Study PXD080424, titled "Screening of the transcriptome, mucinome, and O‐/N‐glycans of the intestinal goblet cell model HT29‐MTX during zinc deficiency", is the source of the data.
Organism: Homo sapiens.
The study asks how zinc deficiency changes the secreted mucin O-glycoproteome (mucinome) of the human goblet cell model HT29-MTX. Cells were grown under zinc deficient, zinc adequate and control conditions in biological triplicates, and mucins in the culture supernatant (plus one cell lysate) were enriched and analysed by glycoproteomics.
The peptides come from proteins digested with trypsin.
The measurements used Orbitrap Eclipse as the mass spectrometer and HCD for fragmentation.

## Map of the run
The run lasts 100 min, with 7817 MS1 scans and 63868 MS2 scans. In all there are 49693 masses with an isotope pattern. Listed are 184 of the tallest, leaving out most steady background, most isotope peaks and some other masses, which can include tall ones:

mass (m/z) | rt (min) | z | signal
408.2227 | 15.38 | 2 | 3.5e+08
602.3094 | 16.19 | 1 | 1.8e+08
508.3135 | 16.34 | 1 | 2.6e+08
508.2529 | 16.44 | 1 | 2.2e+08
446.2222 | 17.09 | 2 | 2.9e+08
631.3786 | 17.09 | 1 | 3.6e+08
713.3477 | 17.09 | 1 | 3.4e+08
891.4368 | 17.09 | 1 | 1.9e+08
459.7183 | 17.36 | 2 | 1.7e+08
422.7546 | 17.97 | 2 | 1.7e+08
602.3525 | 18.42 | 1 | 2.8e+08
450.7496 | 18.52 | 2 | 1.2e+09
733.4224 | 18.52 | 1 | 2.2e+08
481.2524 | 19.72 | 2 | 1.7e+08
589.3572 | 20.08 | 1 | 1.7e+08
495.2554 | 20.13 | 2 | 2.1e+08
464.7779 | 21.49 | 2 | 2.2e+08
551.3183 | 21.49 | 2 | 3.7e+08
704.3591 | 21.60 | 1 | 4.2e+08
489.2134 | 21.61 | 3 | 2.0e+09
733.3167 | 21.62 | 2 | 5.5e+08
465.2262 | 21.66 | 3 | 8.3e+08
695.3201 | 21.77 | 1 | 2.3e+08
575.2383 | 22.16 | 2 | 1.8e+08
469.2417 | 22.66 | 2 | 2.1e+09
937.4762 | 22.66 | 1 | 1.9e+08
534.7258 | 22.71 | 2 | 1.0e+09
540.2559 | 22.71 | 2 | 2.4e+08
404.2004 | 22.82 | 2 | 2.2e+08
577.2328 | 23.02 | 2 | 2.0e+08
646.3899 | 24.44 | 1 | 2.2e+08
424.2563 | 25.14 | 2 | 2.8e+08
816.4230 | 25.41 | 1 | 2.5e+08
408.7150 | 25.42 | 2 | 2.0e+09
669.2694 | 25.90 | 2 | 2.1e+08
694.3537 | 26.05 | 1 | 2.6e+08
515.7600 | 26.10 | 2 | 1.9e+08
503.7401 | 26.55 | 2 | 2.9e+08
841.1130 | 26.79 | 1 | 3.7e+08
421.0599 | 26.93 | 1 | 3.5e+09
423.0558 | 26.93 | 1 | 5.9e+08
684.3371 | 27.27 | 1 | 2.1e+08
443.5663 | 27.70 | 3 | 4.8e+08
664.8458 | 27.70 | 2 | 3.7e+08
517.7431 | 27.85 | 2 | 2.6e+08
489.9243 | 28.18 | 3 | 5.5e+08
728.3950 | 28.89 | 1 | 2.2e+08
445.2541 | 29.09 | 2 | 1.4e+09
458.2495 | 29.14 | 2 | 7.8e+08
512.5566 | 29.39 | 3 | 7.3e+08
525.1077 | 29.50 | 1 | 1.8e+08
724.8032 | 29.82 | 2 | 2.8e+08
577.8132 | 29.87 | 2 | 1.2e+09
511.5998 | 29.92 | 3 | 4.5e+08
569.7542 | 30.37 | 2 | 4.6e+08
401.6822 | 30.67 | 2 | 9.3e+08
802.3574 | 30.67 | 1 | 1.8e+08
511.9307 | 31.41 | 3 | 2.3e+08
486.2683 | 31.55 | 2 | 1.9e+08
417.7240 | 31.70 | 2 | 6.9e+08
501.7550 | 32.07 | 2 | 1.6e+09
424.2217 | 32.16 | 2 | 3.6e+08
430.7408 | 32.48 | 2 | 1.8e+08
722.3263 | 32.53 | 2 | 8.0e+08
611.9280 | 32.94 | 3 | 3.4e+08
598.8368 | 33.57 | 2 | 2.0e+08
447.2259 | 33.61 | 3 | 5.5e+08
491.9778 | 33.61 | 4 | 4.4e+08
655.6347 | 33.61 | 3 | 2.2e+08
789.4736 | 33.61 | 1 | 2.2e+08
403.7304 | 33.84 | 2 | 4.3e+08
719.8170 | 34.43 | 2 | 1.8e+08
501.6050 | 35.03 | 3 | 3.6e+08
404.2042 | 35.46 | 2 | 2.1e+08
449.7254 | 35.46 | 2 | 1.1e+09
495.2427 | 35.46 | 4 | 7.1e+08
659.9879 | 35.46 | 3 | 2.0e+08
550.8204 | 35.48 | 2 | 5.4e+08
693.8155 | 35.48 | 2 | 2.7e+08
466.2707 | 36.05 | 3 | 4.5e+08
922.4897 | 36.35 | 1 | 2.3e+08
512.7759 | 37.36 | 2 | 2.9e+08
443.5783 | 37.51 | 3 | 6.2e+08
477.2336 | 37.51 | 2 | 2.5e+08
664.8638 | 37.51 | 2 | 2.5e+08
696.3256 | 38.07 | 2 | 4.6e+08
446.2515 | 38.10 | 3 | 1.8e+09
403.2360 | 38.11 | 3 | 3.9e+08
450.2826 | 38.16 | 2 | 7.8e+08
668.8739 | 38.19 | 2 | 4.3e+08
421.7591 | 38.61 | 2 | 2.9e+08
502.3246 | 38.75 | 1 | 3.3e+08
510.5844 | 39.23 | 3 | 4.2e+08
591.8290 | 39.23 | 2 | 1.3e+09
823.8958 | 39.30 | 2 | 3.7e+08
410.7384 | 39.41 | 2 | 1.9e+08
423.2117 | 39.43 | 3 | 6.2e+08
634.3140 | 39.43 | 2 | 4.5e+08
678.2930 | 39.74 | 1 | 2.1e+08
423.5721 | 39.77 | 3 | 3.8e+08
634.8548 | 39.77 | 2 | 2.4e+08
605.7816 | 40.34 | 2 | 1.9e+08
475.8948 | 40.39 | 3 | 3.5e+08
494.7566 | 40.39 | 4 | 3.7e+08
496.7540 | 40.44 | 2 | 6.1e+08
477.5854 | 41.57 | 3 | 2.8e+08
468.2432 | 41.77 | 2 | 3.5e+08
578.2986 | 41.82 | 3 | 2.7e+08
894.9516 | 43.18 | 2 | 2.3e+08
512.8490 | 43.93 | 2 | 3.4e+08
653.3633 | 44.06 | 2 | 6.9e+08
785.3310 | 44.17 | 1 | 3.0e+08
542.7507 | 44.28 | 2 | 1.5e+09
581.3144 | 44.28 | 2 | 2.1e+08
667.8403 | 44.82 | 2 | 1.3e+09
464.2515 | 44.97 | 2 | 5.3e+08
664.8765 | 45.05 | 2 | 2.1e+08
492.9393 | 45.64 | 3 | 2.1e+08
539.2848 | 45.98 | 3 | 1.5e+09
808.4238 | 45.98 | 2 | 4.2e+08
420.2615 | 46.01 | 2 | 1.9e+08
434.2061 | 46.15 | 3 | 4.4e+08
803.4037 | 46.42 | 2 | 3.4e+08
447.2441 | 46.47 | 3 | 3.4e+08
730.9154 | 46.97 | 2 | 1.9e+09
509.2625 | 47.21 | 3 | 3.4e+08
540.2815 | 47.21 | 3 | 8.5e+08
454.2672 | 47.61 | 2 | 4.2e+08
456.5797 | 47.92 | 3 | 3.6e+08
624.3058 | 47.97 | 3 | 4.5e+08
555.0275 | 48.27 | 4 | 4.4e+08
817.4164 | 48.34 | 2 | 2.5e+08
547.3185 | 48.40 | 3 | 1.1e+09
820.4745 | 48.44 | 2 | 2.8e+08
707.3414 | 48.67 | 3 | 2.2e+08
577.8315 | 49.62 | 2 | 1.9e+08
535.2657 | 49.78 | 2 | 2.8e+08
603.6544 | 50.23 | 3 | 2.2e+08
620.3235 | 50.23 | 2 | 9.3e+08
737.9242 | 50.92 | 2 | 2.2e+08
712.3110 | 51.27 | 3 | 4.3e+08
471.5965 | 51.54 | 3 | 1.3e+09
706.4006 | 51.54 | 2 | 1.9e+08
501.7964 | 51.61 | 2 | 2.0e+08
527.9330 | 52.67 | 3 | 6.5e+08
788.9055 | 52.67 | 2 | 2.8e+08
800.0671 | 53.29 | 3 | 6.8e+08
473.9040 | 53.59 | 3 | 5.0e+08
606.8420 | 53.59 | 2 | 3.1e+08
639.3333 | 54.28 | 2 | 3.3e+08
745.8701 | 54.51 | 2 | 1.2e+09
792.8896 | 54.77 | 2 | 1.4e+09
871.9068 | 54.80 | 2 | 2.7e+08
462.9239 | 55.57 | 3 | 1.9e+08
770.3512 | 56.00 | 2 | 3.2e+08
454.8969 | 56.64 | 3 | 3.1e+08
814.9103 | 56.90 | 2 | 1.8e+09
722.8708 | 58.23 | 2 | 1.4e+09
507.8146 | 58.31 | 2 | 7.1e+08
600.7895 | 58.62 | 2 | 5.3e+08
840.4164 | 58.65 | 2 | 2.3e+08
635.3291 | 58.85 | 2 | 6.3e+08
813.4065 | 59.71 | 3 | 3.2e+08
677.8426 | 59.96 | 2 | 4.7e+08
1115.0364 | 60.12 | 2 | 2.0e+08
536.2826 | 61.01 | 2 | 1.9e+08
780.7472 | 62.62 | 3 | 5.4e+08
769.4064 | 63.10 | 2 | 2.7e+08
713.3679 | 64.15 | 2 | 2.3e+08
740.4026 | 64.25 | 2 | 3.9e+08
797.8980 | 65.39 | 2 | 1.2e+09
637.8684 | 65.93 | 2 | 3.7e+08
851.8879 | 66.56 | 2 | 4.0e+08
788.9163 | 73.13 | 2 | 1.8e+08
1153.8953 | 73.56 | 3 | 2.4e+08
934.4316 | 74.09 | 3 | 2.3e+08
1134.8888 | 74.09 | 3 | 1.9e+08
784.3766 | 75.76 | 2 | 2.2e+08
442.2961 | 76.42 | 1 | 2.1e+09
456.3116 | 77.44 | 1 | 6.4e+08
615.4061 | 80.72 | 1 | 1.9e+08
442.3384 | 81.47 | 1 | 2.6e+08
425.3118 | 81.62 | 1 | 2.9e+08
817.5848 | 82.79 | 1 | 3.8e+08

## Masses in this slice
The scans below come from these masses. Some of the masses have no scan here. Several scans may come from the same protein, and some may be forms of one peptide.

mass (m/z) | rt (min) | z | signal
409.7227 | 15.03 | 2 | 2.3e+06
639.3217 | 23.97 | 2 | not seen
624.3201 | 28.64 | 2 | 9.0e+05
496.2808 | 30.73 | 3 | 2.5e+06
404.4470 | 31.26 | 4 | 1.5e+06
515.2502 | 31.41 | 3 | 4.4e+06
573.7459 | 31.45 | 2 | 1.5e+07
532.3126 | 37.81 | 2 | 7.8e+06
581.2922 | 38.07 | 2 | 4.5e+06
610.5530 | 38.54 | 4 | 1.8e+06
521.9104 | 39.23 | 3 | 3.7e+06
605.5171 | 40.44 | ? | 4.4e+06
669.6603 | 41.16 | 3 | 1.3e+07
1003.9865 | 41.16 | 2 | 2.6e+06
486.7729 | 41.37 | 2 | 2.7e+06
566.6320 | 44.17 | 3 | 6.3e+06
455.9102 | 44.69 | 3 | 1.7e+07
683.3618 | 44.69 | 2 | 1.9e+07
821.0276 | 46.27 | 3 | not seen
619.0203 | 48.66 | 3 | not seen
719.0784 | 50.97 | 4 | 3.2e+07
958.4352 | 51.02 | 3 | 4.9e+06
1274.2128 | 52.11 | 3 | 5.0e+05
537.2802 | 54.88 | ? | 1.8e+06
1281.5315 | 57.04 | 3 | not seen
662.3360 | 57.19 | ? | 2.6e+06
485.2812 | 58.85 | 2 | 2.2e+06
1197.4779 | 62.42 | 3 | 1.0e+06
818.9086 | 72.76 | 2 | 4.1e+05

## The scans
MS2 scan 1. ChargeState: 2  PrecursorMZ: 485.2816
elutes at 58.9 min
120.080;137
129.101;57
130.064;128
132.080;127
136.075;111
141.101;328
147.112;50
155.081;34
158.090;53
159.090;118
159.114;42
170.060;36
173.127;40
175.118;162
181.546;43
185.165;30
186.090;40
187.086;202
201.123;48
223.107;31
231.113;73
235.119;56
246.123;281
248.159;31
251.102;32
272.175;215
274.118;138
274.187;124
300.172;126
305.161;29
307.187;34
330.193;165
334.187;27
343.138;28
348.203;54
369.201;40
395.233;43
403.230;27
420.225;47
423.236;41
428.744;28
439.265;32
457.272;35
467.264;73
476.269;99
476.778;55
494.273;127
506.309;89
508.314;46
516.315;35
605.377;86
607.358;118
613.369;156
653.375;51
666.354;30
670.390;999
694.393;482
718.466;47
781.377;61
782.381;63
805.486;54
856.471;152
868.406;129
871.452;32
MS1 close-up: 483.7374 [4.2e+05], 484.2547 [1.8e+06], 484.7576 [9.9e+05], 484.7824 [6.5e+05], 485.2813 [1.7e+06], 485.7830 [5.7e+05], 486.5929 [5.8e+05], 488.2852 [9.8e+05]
Match: LWGPLEVR
Estimated confidence: confident, 99%
Annotated peaks:
175.12	y1
274.19	y2
403.23	y3
516.32	y4
613.37	y5
307.19	y5++
670.39	y6
856.47	y7
428.74	y7++
300.17	b2
158.09	y1-NH3
420.23	y7-NH3++
272.18	a2
476.27	precursor-H2O++
159.09	Imm-W

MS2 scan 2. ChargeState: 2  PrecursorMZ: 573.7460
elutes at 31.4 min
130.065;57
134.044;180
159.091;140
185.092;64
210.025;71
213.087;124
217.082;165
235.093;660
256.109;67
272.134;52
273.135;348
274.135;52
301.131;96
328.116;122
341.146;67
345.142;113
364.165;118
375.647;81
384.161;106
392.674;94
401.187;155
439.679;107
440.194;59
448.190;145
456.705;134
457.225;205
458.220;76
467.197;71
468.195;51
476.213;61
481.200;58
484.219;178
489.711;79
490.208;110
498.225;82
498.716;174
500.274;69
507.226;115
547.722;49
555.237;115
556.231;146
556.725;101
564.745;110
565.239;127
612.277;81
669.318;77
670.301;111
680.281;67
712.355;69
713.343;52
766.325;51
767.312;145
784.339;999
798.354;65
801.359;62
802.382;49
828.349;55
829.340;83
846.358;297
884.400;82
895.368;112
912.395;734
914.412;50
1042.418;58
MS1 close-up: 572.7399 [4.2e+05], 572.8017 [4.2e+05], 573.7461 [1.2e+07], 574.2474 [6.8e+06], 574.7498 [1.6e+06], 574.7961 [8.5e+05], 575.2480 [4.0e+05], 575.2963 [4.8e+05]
Match: NWRDPDQTD
Estimated confidence: confident, 99%
Annotated peaks:
134.04	y1
235.09	y2
846.36	y7
301.13	b2
457.23	b3
669.32	b5
784.34	b6
392.67	b6++
912.40	b7
456.71	b7++
507.23	b8++
217.08	y2-H2O
345.14	y3-H2O
828.35	y7-H2O
829.34	y7-NH3
555.24	b4-NH3
766.33	b6-H2O
767.31	b6-NH3
384.16	b6-NH3++
895.37	b7-NH3
448.19	b7-NH3++
498.23	b8-H2O++
498.72	b8-NH3++
273.14	a2
884.40	a7
564.75	precursor-H2O++
565.24	precursor-NH3++
185.09	internal-DP-CO
213.09	internal-DP
272.13	internal-RD
328.12	internal-DPD
341.15	internal-PDQ
484.22	internal-RDPD
159.09	Imm-W

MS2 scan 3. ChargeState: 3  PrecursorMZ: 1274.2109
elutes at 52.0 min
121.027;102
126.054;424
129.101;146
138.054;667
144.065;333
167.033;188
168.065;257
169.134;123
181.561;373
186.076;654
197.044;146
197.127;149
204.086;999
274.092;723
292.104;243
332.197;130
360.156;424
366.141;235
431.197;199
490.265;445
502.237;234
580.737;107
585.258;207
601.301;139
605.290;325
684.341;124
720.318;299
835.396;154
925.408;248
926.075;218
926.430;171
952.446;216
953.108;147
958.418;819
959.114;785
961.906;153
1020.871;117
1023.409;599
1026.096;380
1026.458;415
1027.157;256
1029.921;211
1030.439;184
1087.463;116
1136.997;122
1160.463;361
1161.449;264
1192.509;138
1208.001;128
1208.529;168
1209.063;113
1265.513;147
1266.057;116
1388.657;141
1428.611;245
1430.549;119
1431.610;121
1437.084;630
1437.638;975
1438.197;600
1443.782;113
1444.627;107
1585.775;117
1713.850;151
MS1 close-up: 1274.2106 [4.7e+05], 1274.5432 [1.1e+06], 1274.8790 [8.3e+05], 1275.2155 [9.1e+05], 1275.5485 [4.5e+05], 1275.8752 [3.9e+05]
Match: unknown

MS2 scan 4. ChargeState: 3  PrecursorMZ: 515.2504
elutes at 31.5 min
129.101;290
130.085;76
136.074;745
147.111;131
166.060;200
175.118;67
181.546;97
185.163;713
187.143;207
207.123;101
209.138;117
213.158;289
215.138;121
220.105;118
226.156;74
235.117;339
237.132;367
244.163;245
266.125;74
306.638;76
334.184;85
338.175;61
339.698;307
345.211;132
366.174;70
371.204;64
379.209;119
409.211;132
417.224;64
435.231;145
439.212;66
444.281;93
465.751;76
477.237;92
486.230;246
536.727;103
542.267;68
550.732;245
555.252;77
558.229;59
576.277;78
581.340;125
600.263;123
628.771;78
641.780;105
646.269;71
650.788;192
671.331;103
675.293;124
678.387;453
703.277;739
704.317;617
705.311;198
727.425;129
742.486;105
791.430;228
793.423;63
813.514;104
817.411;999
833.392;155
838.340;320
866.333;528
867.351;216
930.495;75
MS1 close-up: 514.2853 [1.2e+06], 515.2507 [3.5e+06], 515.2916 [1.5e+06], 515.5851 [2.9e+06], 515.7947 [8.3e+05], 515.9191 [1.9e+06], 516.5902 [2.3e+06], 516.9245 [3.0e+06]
Match: DRVDC[+57.0215]GYPHVTPK
Estimated confidence: confident, 99%
Annotated peaks:
147.11	y1
244.16	y2
345.21	y3
444.28	y4
581.34	y5
678.39	y6
339.70	y6++
371.20	b3
486.23	b4
646.27	b5
703.28	b6
866.33	b7
550.73	b9++
600.26	b10++
650.79	b11++
129.10	y1-H2O
130.09	y1-NH3
641.78	b11-H2O++
334.18	internal-PHV
435.23	internal-PHVT
136.07	Imm-Y

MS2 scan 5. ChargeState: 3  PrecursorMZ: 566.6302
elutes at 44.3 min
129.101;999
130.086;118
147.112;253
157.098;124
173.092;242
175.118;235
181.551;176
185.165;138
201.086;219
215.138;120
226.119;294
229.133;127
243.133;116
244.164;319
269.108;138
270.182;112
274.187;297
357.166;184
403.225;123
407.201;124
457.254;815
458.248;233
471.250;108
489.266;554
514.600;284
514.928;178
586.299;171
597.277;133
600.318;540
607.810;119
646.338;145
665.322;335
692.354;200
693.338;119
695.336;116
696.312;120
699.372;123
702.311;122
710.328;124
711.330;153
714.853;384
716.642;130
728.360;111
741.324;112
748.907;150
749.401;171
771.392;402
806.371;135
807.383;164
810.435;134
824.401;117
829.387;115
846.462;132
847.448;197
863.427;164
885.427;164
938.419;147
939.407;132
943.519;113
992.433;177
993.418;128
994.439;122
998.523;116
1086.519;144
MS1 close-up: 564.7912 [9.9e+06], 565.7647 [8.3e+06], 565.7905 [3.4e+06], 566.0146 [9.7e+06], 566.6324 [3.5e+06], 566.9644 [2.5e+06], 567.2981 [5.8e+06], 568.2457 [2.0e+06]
Match: GVIVDKDFSHPQMPK
Estimated confidence: confident, 99%
Annotated peaks:
147.11	y1
244.16	y2
600.32	y5
824.40	y7
1086.52	y9
607.81	y10++
665.32	y11++
714.85	y12++
771.39	y13++
514.60	y13+++
157.10	b2
270.18	b3
130.09	y1-NH3
807.38	y7-NH3
129.10	a2

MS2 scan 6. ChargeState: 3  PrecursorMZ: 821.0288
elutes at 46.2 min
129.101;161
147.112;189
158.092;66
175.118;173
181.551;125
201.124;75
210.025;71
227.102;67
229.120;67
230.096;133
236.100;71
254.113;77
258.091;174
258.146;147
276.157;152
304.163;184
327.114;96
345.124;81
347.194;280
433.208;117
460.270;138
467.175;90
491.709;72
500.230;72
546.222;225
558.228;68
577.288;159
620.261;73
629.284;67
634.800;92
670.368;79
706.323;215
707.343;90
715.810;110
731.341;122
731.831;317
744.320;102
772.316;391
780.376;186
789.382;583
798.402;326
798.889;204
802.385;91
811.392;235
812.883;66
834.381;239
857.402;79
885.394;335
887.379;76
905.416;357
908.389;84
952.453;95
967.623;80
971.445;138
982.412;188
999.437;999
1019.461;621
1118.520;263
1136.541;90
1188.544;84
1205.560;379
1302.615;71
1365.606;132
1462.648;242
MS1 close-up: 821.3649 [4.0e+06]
Match: NC[+57.0215]RN[+0.9840]PELNPC[+57.0215]SVNAQC[+57.0215]IEER
Estimated confidence: likely, 65%
Not ruled out: N[+0.9840]C[+57.0215]RNPELNPC[+57.0215]SVNAQC[+57.0215]IEER (unlikely, 30%)
Annotated peaks under the best match:
175.12	y1
304.16	y2
433.21	y3
706.32	y5
834.38	y6
905.42	y7
1019.46	y8
1118.52	y9
1205.56	y10
1365.61	y11
1462.65	y12
731.83	y12++
772.32	b6
885.39	b7
999.44	b8
158.09	y1-NH3
1188.54	y10-NH3
982.41	b8-NH3
491.71	b8-NH3++
857.40	a7
971.45	a8
227.10	internal-PE
230.10	internal-PC[+57.0215]-CO
258.09	internal-PC[+57.0215]
327.11	internal-PC[+57.0215]S-H2O
345.12	internal-PC[+57.0215]S

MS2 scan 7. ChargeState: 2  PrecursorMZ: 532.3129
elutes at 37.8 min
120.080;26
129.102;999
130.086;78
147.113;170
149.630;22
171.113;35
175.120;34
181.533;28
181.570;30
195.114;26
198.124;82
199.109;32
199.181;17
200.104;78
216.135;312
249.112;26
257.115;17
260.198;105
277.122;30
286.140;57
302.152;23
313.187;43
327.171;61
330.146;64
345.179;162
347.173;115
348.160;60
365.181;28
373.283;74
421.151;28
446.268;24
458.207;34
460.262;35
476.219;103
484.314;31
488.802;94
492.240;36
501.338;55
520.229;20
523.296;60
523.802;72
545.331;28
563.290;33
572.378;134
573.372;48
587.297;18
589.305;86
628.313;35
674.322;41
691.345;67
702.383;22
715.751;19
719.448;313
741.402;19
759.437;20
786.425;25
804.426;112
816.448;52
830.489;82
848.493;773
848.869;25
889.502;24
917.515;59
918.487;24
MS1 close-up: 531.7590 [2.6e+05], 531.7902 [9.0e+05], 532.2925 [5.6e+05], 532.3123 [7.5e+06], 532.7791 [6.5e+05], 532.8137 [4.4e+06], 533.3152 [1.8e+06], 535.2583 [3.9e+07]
Match: SKEFAQIIK
Estimated confidence: confident, 99%
Annotated peaks:
147.11	y1
260.20	y2
373.28	y3
501.34	y4
572.38	y5
719.45	y6
848.49	y7
488.80	y8++
216.14	b2
345.18	b3
563.29	b5
691.35	b6
804.43	b7
917.52	b8
129.10	y1-H2O
130.09	y1-NH3
484.31	y4-NH3
830.49	y7-H2O
198.12	b2-H2O
199.11	b2-NH3
327.17	b3-H2O
674.32	b6-NH3
786.43	b7-H2O
523.80	precursor-NH3++
200.10	internal-AQ
277.12	internal-EF
313.19	internal-AQI
330.15	internal-EFA-H2O
347.17	internal-FAQ
348.16	internal-EFA
476.22	internal-EFAQ
120.08	Imm-F

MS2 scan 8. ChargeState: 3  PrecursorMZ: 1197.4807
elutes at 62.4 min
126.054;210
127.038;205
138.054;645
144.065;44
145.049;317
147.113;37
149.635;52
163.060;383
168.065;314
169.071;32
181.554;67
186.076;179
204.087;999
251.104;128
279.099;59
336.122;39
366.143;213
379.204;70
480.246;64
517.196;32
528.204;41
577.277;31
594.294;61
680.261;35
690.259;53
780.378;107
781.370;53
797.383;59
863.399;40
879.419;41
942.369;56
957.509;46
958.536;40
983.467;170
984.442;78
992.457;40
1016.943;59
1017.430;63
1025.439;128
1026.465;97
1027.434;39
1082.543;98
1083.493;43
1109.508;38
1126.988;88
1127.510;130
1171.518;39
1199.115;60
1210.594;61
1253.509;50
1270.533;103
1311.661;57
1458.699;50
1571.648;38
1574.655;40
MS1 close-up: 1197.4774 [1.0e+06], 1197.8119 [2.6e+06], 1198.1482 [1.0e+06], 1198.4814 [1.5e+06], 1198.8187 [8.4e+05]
Match: DYGSQEDFTQVWN[+1540.5285]TTMK
Estimated confidence: probable, 90%
Annotated peaks:
147.11	y1
379.20	y3
480.25	y4
594.29	y5
780.38	y6
279.10	b2
336.12	b3
680.26	b6
1270.53	b11
1253.51	b11-NH3
251.10	a2
138.05	HexNAc fragment oxonium
144.07	HexNAc fragment oxonium
168.07	HexNAc-2H2O oxonium
186.08	HexNAc-H2O oxonium
204.09	HexNAc oxonium
366.14	HexHexNAc oxonium
1025.44	Y0++
1126.99	Y1++

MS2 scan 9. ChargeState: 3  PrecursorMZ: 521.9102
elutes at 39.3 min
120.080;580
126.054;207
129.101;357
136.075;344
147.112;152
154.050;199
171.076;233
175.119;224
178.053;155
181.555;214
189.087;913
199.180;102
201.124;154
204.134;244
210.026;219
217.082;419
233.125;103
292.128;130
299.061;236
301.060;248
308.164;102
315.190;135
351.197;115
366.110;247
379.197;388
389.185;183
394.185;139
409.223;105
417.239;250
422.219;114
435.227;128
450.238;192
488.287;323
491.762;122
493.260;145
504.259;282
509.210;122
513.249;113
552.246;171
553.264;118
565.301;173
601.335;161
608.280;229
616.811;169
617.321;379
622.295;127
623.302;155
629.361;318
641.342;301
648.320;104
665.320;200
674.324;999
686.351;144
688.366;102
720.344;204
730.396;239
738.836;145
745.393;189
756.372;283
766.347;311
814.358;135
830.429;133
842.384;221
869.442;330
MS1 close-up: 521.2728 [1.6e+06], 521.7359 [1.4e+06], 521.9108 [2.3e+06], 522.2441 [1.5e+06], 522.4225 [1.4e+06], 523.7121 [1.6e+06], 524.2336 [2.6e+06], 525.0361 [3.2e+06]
Match: SEDCFILDHGKDGK
Estimated confidence: confident, 99%
Annotated peaks:
147.11	y1
204.13	y2
641.34	y6
756.37	y7
869.44	y8
435.23	y8++
491.76	y9++
565.30	y10++
616.81	y11++
674.32	y12++
738.84	y13++
217.08	b2
129.10	y1-H2O
665.32	y12-H2O++
189.09	a2
366.11	internal-DCF
120.08	Imm-F

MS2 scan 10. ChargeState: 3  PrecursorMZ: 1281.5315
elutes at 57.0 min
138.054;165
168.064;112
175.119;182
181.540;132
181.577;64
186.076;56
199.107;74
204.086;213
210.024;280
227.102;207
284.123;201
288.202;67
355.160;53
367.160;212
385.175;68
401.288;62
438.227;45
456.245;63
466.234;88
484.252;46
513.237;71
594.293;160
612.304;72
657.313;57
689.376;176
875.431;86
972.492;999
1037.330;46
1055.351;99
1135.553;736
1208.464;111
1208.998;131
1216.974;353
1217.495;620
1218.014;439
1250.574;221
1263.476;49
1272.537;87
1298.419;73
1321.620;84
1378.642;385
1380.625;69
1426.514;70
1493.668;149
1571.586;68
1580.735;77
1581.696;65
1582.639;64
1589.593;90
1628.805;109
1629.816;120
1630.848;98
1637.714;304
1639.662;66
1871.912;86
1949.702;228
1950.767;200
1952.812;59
Match: none found

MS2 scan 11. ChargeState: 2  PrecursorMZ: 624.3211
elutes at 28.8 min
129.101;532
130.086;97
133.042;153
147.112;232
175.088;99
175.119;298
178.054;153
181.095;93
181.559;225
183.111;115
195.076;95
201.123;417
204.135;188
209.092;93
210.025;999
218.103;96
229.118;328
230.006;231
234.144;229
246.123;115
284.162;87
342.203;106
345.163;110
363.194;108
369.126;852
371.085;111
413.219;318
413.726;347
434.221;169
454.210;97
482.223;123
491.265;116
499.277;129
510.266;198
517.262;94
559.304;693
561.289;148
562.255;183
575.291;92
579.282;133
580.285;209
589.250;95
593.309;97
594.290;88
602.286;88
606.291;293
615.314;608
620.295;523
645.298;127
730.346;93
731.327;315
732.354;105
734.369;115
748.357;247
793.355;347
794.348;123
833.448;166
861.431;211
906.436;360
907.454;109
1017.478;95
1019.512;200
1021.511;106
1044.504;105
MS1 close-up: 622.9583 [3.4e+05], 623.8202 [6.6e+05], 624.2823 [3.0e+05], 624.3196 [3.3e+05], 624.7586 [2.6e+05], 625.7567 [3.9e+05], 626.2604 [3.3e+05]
Match: EVILCKDQDGK
Estimated confidence: confident, 99%
Annotated peaks:
147.11	y1
204.14	y2
562.26	y5
793.36	y7
906.44	y8
1019.51	y9
510.27	y9++
229.12	b2
342.20	b3
1044.50	b9
129.10	y1-H2O
130.09	y1-NH3
201.12	a2
615.31	precursor-H2O++

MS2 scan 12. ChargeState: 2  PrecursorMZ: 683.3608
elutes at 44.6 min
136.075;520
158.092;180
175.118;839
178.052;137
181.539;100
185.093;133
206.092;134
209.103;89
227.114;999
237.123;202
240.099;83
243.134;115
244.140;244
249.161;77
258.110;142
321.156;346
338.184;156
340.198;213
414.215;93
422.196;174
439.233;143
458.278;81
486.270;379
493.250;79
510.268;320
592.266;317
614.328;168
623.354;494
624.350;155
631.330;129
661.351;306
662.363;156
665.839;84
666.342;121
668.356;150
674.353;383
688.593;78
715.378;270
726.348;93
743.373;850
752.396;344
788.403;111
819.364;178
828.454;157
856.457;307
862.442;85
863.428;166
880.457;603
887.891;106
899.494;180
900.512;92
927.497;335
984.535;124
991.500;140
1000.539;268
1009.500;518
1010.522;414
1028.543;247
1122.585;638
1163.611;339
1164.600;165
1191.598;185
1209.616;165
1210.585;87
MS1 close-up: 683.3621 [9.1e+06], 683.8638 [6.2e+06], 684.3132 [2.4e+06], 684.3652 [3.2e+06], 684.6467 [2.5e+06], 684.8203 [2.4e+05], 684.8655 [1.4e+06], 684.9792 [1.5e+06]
Match: SRLEQEIATYR
Estimated confidence: confident, 99%
Annotated peaks:
175.12	y1
338.18	y2
439.23	y3
510.27	y4
623.35	y5
752.40	y6
880.46	y7
1009.50	y8
1122.59	y9
244.14	b2
486.27	b4
614.33	b5
743.37	b6
856.46	b7
927.50	b8
1028.54	b9
1191.60	b10
158.09	y1-NH3
321.16	y2-NH3
862.44	y7-H2O
863.43	y7-NH3
631.33	y10-NH3++
227.11	b2-NH3
340.20	b3-NH3
726.35	b6-NH3
458.28	a4
715.38	a6
899.49	a8
1163.61	a10
674.35	precursor-H2O++
240.10	internal-EQ-H2O
243.13	internal-LE
258.11	internal-EQ
136.08	Imm-Y

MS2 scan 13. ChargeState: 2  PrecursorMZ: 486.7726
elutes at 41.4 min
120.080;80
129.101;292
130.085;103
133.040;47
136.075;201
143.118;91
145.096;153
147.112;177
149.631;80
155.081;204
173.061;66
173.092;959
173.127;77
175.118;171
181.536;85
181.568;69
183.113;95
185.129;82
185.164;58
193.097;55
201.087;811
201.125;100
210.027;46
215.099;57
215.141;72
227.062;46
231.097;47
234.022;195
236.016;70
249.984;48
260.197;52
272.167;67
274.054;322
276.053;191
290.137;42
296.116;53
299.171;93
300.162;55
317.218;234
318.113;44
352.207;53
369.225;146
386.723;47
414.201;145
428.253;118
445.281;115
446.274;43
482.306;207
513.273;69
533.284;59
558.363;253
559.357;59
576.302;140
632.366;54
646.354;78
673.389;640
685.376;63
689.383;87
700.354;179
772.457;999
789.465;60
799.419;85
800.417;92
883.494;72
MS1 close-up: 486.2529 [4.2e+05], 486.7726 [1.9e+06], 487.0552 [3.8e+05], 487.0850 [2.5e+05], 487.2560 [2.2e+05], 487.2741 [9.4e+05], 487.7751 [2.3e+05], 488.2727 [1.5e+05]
Match: AEVDLQGIK
Estimated confidence: confident, 99%
Annotated peaks:
147.11	y1
260.20	y2
317.22	y3
445.28	y4
558.36	y5
673.39	y6
772.46	y7
201.09	b2
129.10	y1-H2O
130.09	y1-NH3
428.25	y4-NH3
883.49	y8-H2O
173.09	a2
299.17	internal-LQG
414.20	internal-DLQG

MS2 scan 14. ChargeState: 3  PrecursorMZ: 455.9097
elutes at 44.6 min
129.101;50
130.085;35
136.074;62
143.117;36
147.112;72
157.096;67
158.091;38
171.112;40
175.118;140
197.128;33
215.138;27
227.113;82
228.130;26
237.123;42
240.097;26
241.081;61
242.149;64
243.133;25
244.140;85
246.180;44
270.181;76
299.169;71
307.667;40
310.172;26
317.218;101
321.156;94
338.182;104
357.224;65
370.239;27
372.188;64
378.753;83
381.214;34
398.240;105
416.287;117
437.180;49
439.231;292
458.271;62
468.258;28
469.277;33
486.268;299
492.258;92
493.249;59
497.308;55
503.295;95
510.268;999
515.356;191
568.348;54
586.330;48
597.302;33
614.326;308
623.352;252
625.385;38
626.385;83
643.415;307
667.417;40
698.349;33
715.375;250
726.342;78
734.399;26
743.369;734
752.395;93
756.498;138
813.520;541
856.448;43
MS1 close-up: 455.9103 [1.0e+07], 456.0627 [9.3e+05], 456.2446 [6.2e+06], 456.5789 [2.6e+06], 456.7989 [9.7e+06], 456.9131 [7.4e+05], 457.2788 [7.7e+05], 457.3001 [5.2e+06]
The same neutral mass as scan 12, in a different charge state and at about the same time. The peaks in common include scan 12's b6, b7, y1, y2, y3, y4, y5 and y6.
Match: SRLEQEIATYR
Estimated confidence: confident, 99%
Annotated peaks:
175.12	y1
338.18	y2
439.23	y3
510.27	y4
623.35	y5
752.40	y6
244.14	b2
357.22	b3
486.27	b4
614.33	b5
307.67	b5++
743.37	b6
372.19	b6++
856.45	b7
158.09	y1-NH3
321.16	y2-NH3
492.26	y4-H2O
227.11	b2-NH3
468.26	b4-H2O
597.30	b5-NH3
726.34	b6-NH3
458.27	a4
586.33	a5
715.38	a6
215.14	internal-LE-CO
243.13	internal-LE
136.07	Imm-Y
Probable second peptide in the scan: VGLQVVAVK (2+, m/z 456.80): y1 147.11, b2 157.10, y2 246.18, b3 270.18, y3 317.22, b4 398.24, y4 416.29, b5 497.31, y5 515.36, y6 643.42, b7 667.42, y7 756.50, y8 813.52

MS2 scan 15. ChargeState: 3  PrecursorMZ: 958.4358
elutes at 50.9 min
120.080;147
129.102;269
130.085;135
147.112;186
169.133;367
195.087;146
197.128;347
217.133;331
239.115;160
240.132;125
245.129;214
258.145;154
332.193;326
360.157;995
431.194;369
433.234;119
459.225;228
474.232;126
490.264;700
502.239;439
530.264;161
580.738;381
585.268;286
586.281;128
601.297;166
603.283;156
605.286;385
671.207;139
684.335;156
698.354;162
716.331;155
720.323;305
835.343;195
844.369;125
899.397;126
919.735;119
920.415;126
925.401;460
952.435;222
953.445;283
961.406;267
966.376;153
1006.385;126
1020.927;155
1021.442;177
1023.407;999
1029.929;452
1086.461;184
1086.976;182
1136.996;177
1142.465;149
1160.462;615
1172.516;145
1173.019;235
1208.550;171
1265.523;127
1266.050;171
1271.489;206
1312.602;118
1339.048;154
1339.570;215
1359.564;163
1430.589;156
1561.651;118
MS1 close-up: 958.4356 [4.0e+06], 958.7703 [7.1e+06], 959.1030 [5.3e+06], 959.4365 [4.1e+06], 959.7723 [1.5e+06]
Match: VPFDAATLHTSTAMAAQHGMDDDGTGQK
Estimated confidence: confident, 99%
Annotated peaks:
147.11	y1
332.19	y3
433.23	y4
490.26	y5
605.29	y6
720.32	y7
835.34	y8
966.38	y9
1023.41	y10
1160.46	y11
580.74	y11++
1359.56	y13
1430.59	y14
1561.65	y15
961.41	y19++
1029.93	y20++
1086.46	y21++
1137.00	y22++
1172.52	y23++
197.13	b2
459.23	b4
530.26	b5
601.30	b6
129.10	y1-H2O
130.09	y1-NH3
258.15	y2-NH3
1006.39	y10-NH3
1142.47	y11-H2O
1271.49	y12-NH3
1020.93	y20-H2O++
684.34	b7-H2O
169.13	a2
952.44	precursor-H2O+++
195.09	internal-HG
217.13	internal-PF-CO
239.12	internal-HT
245.13	internal-PF
360.16	internal-PFD
431.19	internal-PFDA
120.08	Imm-F
1173.02	y23++ isotope

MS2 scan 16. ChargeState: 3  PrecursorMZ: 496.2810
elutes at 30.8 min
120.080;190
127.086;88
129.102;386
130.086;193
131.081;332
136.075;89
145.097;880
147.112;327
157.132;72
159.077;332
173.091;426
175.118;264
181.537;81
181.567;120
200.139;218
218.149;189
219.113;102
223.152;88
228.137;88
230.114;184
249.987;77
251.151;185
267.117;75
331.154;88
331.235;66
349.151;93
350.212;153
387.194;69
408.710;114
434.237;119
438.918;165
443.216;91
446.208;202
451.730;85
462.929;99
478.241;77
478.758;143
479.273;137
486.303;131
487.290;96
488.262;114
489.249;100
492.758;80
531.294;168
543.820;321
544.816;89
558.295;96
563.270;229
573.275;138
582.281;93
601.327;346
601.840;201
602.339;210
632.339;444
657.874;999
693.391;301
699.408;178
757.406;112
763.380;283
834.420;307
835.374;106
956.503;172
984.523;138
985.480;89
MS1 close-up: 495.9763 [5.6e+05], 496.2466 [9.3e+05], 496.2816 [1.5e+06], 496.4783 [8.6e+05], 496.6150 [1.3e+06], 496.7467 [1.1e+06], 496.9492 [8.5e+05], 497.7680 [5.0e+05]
Match: TALDDRKEGAVLAK
Estimated confidence: confident, 99%
Annotated peaks:
147.11	y1
218.15	y2
331.24	y3
486.30	y9++
543.82	y10++
601.33	y11++
657.87	y12++
438.92	y12+++
693.39	y13++
173.09	b2
129.10	y1-H2O
130.09	y1-NH3
200.14	y2-H2O
145.10	a2

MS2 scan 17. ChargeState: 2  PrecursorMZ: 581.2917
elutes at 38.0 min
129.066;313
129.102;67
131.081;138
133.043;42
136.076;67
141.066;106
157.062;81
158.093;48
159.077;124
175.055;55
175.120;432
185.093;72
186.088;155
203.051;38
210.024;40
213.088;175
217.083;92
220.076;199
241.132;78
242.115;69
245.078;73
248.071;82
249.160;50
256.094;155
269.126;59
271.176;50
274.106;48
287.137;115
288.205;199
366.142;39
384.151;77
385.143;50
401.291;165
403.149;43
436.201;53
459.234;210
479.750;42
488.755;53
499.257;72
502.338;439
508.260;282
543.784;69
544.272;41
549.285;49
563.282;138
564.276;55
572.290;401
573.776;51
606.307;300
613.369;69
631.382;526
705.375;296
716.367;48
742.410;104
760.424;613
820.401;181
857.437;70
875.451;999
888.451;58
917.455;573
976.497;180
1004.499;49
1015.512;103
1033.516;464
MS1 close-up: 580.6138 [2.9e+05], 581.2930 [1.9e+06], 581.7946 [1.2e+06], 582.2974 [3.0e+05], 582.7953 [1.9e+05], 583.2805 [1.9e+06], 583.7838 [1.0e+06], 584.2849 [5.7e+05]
Match: GAGTDEETLIR
Estimated confidence: confident, 99%
Annotated peaks:
175.12	y1
288.21	y2
401.29	y3
502.34	y4
631.38	y5
760.42	y6
875.45	y7
976.50	y8
488.76	y8++
1033.52	y9
129.07	b2
186.09	b3
287.14	b4
271.18	y2-NH3
613.37	y5-H2O
742.41	y6-H2O
857.44	y7-H2O
479.75	y8-H2O++
1015.51	y9-H2O
508.26	y9-H2O++
543.78	y10-H2O++
544.27	y10-NH3++
269.13	b4-H2O
384.15	b5-H2O
158.09	a3
572.29	precursor-H2O++
131.08	internal-GT-CO
141.07	internal-GT-H2O
159.08	internal-GT
217.08	internal-TD
245.08	internal-DE
256.09	internal-GTD-H2O
274.11	internal-GTD
403.15	internal-GTDE

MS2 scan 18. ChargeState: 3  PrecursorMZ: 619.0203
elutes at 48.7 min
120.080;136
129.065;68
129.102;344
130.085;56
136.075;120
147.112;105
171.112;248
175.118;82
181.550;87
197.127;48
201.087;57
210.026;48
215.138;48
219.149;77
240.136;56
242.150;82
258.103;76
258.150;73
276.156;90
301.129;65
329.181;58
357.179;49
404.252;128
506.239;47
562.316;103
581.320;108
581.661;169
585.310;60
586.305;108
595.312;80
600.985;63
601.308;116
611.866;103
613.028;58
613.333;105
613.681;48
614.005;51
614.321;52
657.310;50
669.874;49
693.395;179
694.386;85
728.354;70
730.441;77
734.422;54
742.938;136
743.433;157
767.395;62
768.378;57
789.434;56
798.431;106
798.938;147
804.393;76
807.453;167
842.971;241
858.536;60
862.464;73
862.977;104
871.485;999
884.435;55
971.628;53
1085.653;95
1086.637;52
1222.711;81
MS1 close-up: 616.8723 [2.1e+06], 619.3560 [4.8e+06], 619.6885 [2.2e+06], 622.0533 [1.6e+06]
Match: IGAEVYHNLKNVIKEK
Estimated confidence: confident, 99%
Annotated peaks:
147.11	y1
276.16	y2
404.25	y3
730.44	y6
858.54	y7
971.63	y8
1085.65	y9
1222.71	y10
611.87	y10++
693.40	y11++
742.94	y12++
807.45	y13++
842.97	y14++
562.32	y14+++
871.49	y15++
581.32	y15+++
171.11	b2
242.15	b3
884.44	b8
669.87	b12++
129.10	y1-H2O
130.09	y1-NH3
258.15	y2-H2O
734.42	y12-NH3++
798.94	y13-NH3++
862.46	y15-H2O++
862.98	y15-NH3++
613.03	precursor-H2O+++
613.33	precursor-NH3+++
129.07	internal-GA
201.09	internal-AE
301.13	internal-YH
357.18	internal-GAEV
136.08	Imm-Y
743.43	y12++ isotope

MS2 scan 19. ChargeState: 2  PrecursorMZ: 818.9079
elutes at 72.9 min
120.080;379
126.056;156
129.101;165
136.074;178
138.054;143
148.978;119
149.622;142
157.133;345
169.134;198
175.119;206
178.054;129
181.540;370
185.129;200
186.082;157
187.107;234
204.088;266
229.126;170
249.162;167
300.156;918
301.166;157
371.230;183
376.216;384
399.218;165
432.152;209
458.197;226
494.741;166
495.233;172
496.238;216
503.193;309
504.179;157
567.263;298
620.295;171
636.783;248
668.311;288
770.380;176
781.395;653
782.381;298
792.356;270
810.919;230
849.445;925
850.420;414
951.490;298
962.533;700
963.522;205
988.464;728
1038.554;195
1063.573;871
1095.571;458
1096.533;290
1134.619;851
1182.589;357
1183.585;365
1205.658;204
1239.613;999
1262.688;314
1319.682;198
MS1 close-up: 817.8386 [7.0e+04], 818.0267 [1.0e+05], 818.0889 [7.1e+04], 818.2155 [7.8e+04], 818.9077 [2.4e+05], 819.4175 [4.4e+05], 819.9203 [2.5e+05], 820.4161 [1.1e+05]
Match: ADMGGAATICSAIVSAAK
Estimated confidence: probable, 90%
Annotated peaks:
376.22	y4
849.45	y9
962.53	y10
1063.57	y11
1134.62	y12
1205.66	y13
1262.69	y14
1319.68	y15
432.15	b5
503.19	b6
129.10	y1-H2O
371.23	internal-SAIV

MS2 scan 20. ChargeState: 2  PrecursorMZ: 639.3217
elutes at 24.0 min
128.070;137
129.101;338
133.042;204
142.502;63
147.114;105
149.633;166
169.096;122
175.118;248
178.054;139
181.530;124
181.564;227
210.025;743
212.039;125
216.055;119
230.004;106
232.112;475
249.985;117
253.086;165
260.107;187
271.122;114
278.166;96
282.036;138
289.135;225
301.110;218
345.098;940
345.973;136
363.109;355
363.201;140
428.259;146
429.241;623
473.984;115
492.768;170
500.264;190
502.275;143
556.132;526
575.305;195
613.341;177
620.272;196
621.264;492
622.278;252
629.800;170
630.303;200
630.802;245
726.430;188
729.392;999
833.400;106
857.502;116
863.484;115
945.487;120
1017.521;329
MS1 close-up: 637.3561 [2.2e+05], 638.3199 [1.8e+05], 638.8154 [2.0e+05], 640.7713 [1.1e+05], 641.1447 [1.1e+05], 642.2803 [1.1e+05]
Match: not identified

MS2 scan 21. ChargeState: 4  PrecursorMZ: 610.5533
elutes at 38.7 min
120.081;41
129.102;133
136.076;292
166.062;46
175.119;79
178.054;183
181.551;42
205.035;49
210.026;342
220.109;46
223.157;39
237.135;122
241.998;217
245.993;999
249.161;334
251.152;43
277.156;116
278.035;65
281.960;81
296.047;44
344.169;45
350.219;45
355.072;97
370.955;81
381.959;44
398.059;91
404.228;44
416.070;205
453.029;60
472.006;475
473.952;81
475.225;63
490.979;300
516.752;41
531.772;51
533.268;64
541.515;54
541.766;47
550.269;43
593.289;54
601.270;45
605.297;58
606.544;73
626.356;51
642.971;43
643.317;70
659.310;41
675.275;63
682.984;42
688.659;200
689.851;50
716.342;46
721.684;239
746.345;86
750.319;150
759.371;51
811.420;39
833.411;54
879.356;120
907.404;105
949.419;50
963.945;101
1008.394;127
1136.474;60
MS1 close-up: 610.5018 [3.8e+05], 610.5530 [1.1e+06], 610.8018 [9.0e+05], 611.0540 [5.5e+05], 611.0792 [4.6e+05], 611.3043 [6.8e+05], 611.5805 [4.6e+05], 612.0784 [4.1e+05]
Match: YIVHLGQHNLQKEEGC[+57.0215]EQTR
Estimated confidence: confident, 99%
Annotated peaks:
175.12	y1
404.23	y3
533.27	y4
750.32	y6
879.36	y7
1008.39	y8
746.35	y12++
907.40	y15++
963.95	y16++
642.97	y16+++
688.66	y17+++
721.68	y18+++
541.52	y18++++
759.37	y19+++
277.16	b2
626.36	b5
531.77	b9++
675.28	y5-H2O
249.16	a2
350.22	internal-IVH
136.08	Imm-Y
541.77	y18++++ isotope

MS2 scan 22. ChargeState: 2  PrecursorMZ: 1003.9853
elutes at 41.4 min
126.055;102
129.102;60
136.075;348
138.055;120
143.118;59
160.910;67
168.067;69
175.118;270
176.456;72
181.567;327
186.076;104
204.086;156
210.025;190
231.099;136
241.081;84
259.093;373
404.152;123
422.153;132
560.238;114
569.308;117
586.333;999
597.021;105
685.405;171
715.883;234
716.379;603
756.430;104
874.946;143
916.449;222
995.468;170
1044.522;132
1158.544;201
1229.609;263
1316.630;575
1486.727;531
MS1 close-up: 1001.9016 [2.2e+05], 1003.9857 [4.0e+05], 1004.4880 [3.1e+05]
Match: EEYVGLSANQC[+57.0215]AVPAKDR
Estimated confidence: confident, 99%
Annotated peaks:
175.12	y1
586.33	y5
685.41	y6
756.43	y7
916.45	y8
1044.52	y9
1229.61	y11
1316.63	y12
1486.73	y14
874.95	y16++
259.09	b2
422.15	b3
569.31	y5-NH3
241.08	b2-H2O
404.15	b3-H2O
560.24	b5-H2O
231.10	a2
995.47	precursor-NH3++
136.08	Imm-Y

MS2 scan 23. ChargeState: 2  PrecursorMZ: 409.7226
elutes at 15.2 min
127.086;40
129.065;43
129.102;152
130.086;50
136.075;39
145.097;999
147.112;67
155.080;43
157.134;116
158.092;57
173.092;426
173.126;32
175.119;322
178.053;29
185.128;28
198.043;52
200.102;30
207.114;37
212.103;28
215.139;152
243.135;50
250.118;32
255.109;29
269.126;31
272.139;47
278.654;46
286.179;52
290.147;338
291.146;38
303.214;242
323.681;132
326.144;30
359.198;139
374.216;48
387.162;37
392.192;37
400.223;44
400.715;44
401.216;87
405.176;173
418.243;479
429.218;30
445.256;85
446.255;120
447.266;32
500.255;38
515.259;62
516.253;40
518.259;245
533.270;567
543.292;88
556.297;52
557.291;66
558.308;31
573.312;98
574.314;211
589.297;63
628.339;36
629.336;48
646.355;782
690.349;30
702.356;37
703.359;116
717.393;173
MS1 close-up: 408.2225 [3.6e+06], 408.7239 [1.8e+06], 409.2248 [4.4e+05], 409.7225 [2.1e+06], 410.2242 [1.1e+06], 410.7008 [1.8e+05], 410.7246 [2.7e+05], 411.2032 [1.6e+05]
Relative to scan 16, this peptide measures about 668.39 Da lighter. Shared peaks include scan 16's b2 and y1. Moved by the same mass, divided by the ion's charge: scan 16's y12++ to 323.68 (y5++ here), y13++ to 359.20 (y6++ here).
Match: TALDDRK
Estimated confidence: confident, 99%
Annotated peaks:
147.11	y1
303.21	y2
418.24	y3
533.27	y4
646.36	y5
323.68	y5++
717.39	y6
359.20	y6++
173.09	b2
286.18	b3
129.10	y1-H2O
130.09	y1-NH3
515.26	y4-H2O
628.34	y5-H2O
629.34	y5-NH3
155.08	b2-H2O
145.10	a2
400.72	precursor-H2O++
401.22	precursor-NH3++
157.13	internal-AL-CO
185.13	internal-AL
272.14	internal-DR
387.16	internal-DDR

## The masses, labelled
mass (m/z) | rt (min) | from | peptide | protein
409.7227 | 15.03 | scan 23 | TALDDRK | QSOX1
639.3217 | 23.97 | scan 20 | no label | -
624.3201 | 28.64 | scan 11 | EVILCKDQDGK | SDCBP
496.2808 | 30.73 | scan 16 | TALDDRKEGAVLAK | QSOX1
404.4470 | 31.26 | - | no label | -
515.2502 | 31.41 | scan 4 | DRVDC[+57.0215]GYPHVTPK | TFF3
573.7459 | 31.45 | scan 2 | NWRDPDQTD | GSN
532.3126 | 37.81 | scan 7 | SKEFAQIIK | FH
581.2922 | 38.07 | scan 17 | GAGTDEETLIR | ANXA13
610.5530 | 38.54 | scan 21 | YIVHLGQHNLQKEEGC[+57.0215]EQTR | KLK11
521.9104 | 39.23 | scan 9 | SEDCFILDHGKDGK | GSN
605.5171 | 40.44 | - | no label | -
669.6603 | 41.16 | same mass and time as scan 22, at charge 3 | EEYVGLSANQC[+57.0215]AVPAKDR | TFF3
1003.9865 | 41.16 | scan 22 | EEYVGLSANQC[+57.0215]AVPAKDR | TFF3
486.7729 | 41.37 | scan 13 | AEVDLQGIK | ANXA13
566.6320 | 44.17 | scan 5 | GVIVDKDFSHPQMPK | CCT5
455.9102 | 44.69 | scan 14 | SRLEQEIATYR | KRT19 (or a close relative)
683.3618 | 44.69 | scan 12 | SRLEQEIATYR | KRT19 (or a close relative)
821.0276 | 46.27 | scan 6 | NC[+57.0215]RN[+0.9840]PELNPC[+57.0215]SVNAQC[+57.0215]IEER (site uncertain) | THBS4
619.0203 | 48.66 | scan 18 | IGAEVYHNLKNVIKEK | ENO1
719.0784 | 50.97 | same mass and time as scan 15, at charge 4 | VPFDAATLHTSTAMAAQHGMDDDGTGQK | GSN
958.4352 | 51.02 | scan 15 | VPFDAATLHTSTAMAAQHGMDDDGTGQK | GSN
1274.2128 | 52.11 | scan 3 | no label | -
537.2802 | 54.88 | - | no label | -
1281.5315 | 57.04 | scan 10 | no label | -
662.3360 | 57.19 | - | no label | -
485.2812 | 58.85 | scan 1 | LWGPLEVR | QSOX1
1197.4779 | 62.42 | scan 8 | DYGSQEDFTQVWN[+1540.5285]TTMK | TSPAN1
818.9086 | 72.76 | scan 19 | ADMGGAATICSAIVSAAK | LAP3

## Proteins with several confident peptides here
- Scans 1, 16 and 23: 3 peptides of Sulfhydryl oxidase 1 (QSOX1, O00391). These scans cover residues 373-386 and 662-669 of its 747 residues.
- Scans 2, 9 and 15: 3 peptides of Gelsolin (GSN, P06396). These scans cover residues 328-341, 395-403 and 420-447 of its 782 residues.
- Scans 4 and 22: 2 peptides of Trefoil factor 3 (TFF3, Q07654). These scans cover residues 22-50 of its 80 residues.
- Scans 13 and 17: 2 peptides of Annexin A13 (ANXA13, P27216). These scans cover residues 260-270 and 276-284 of its 316 residues.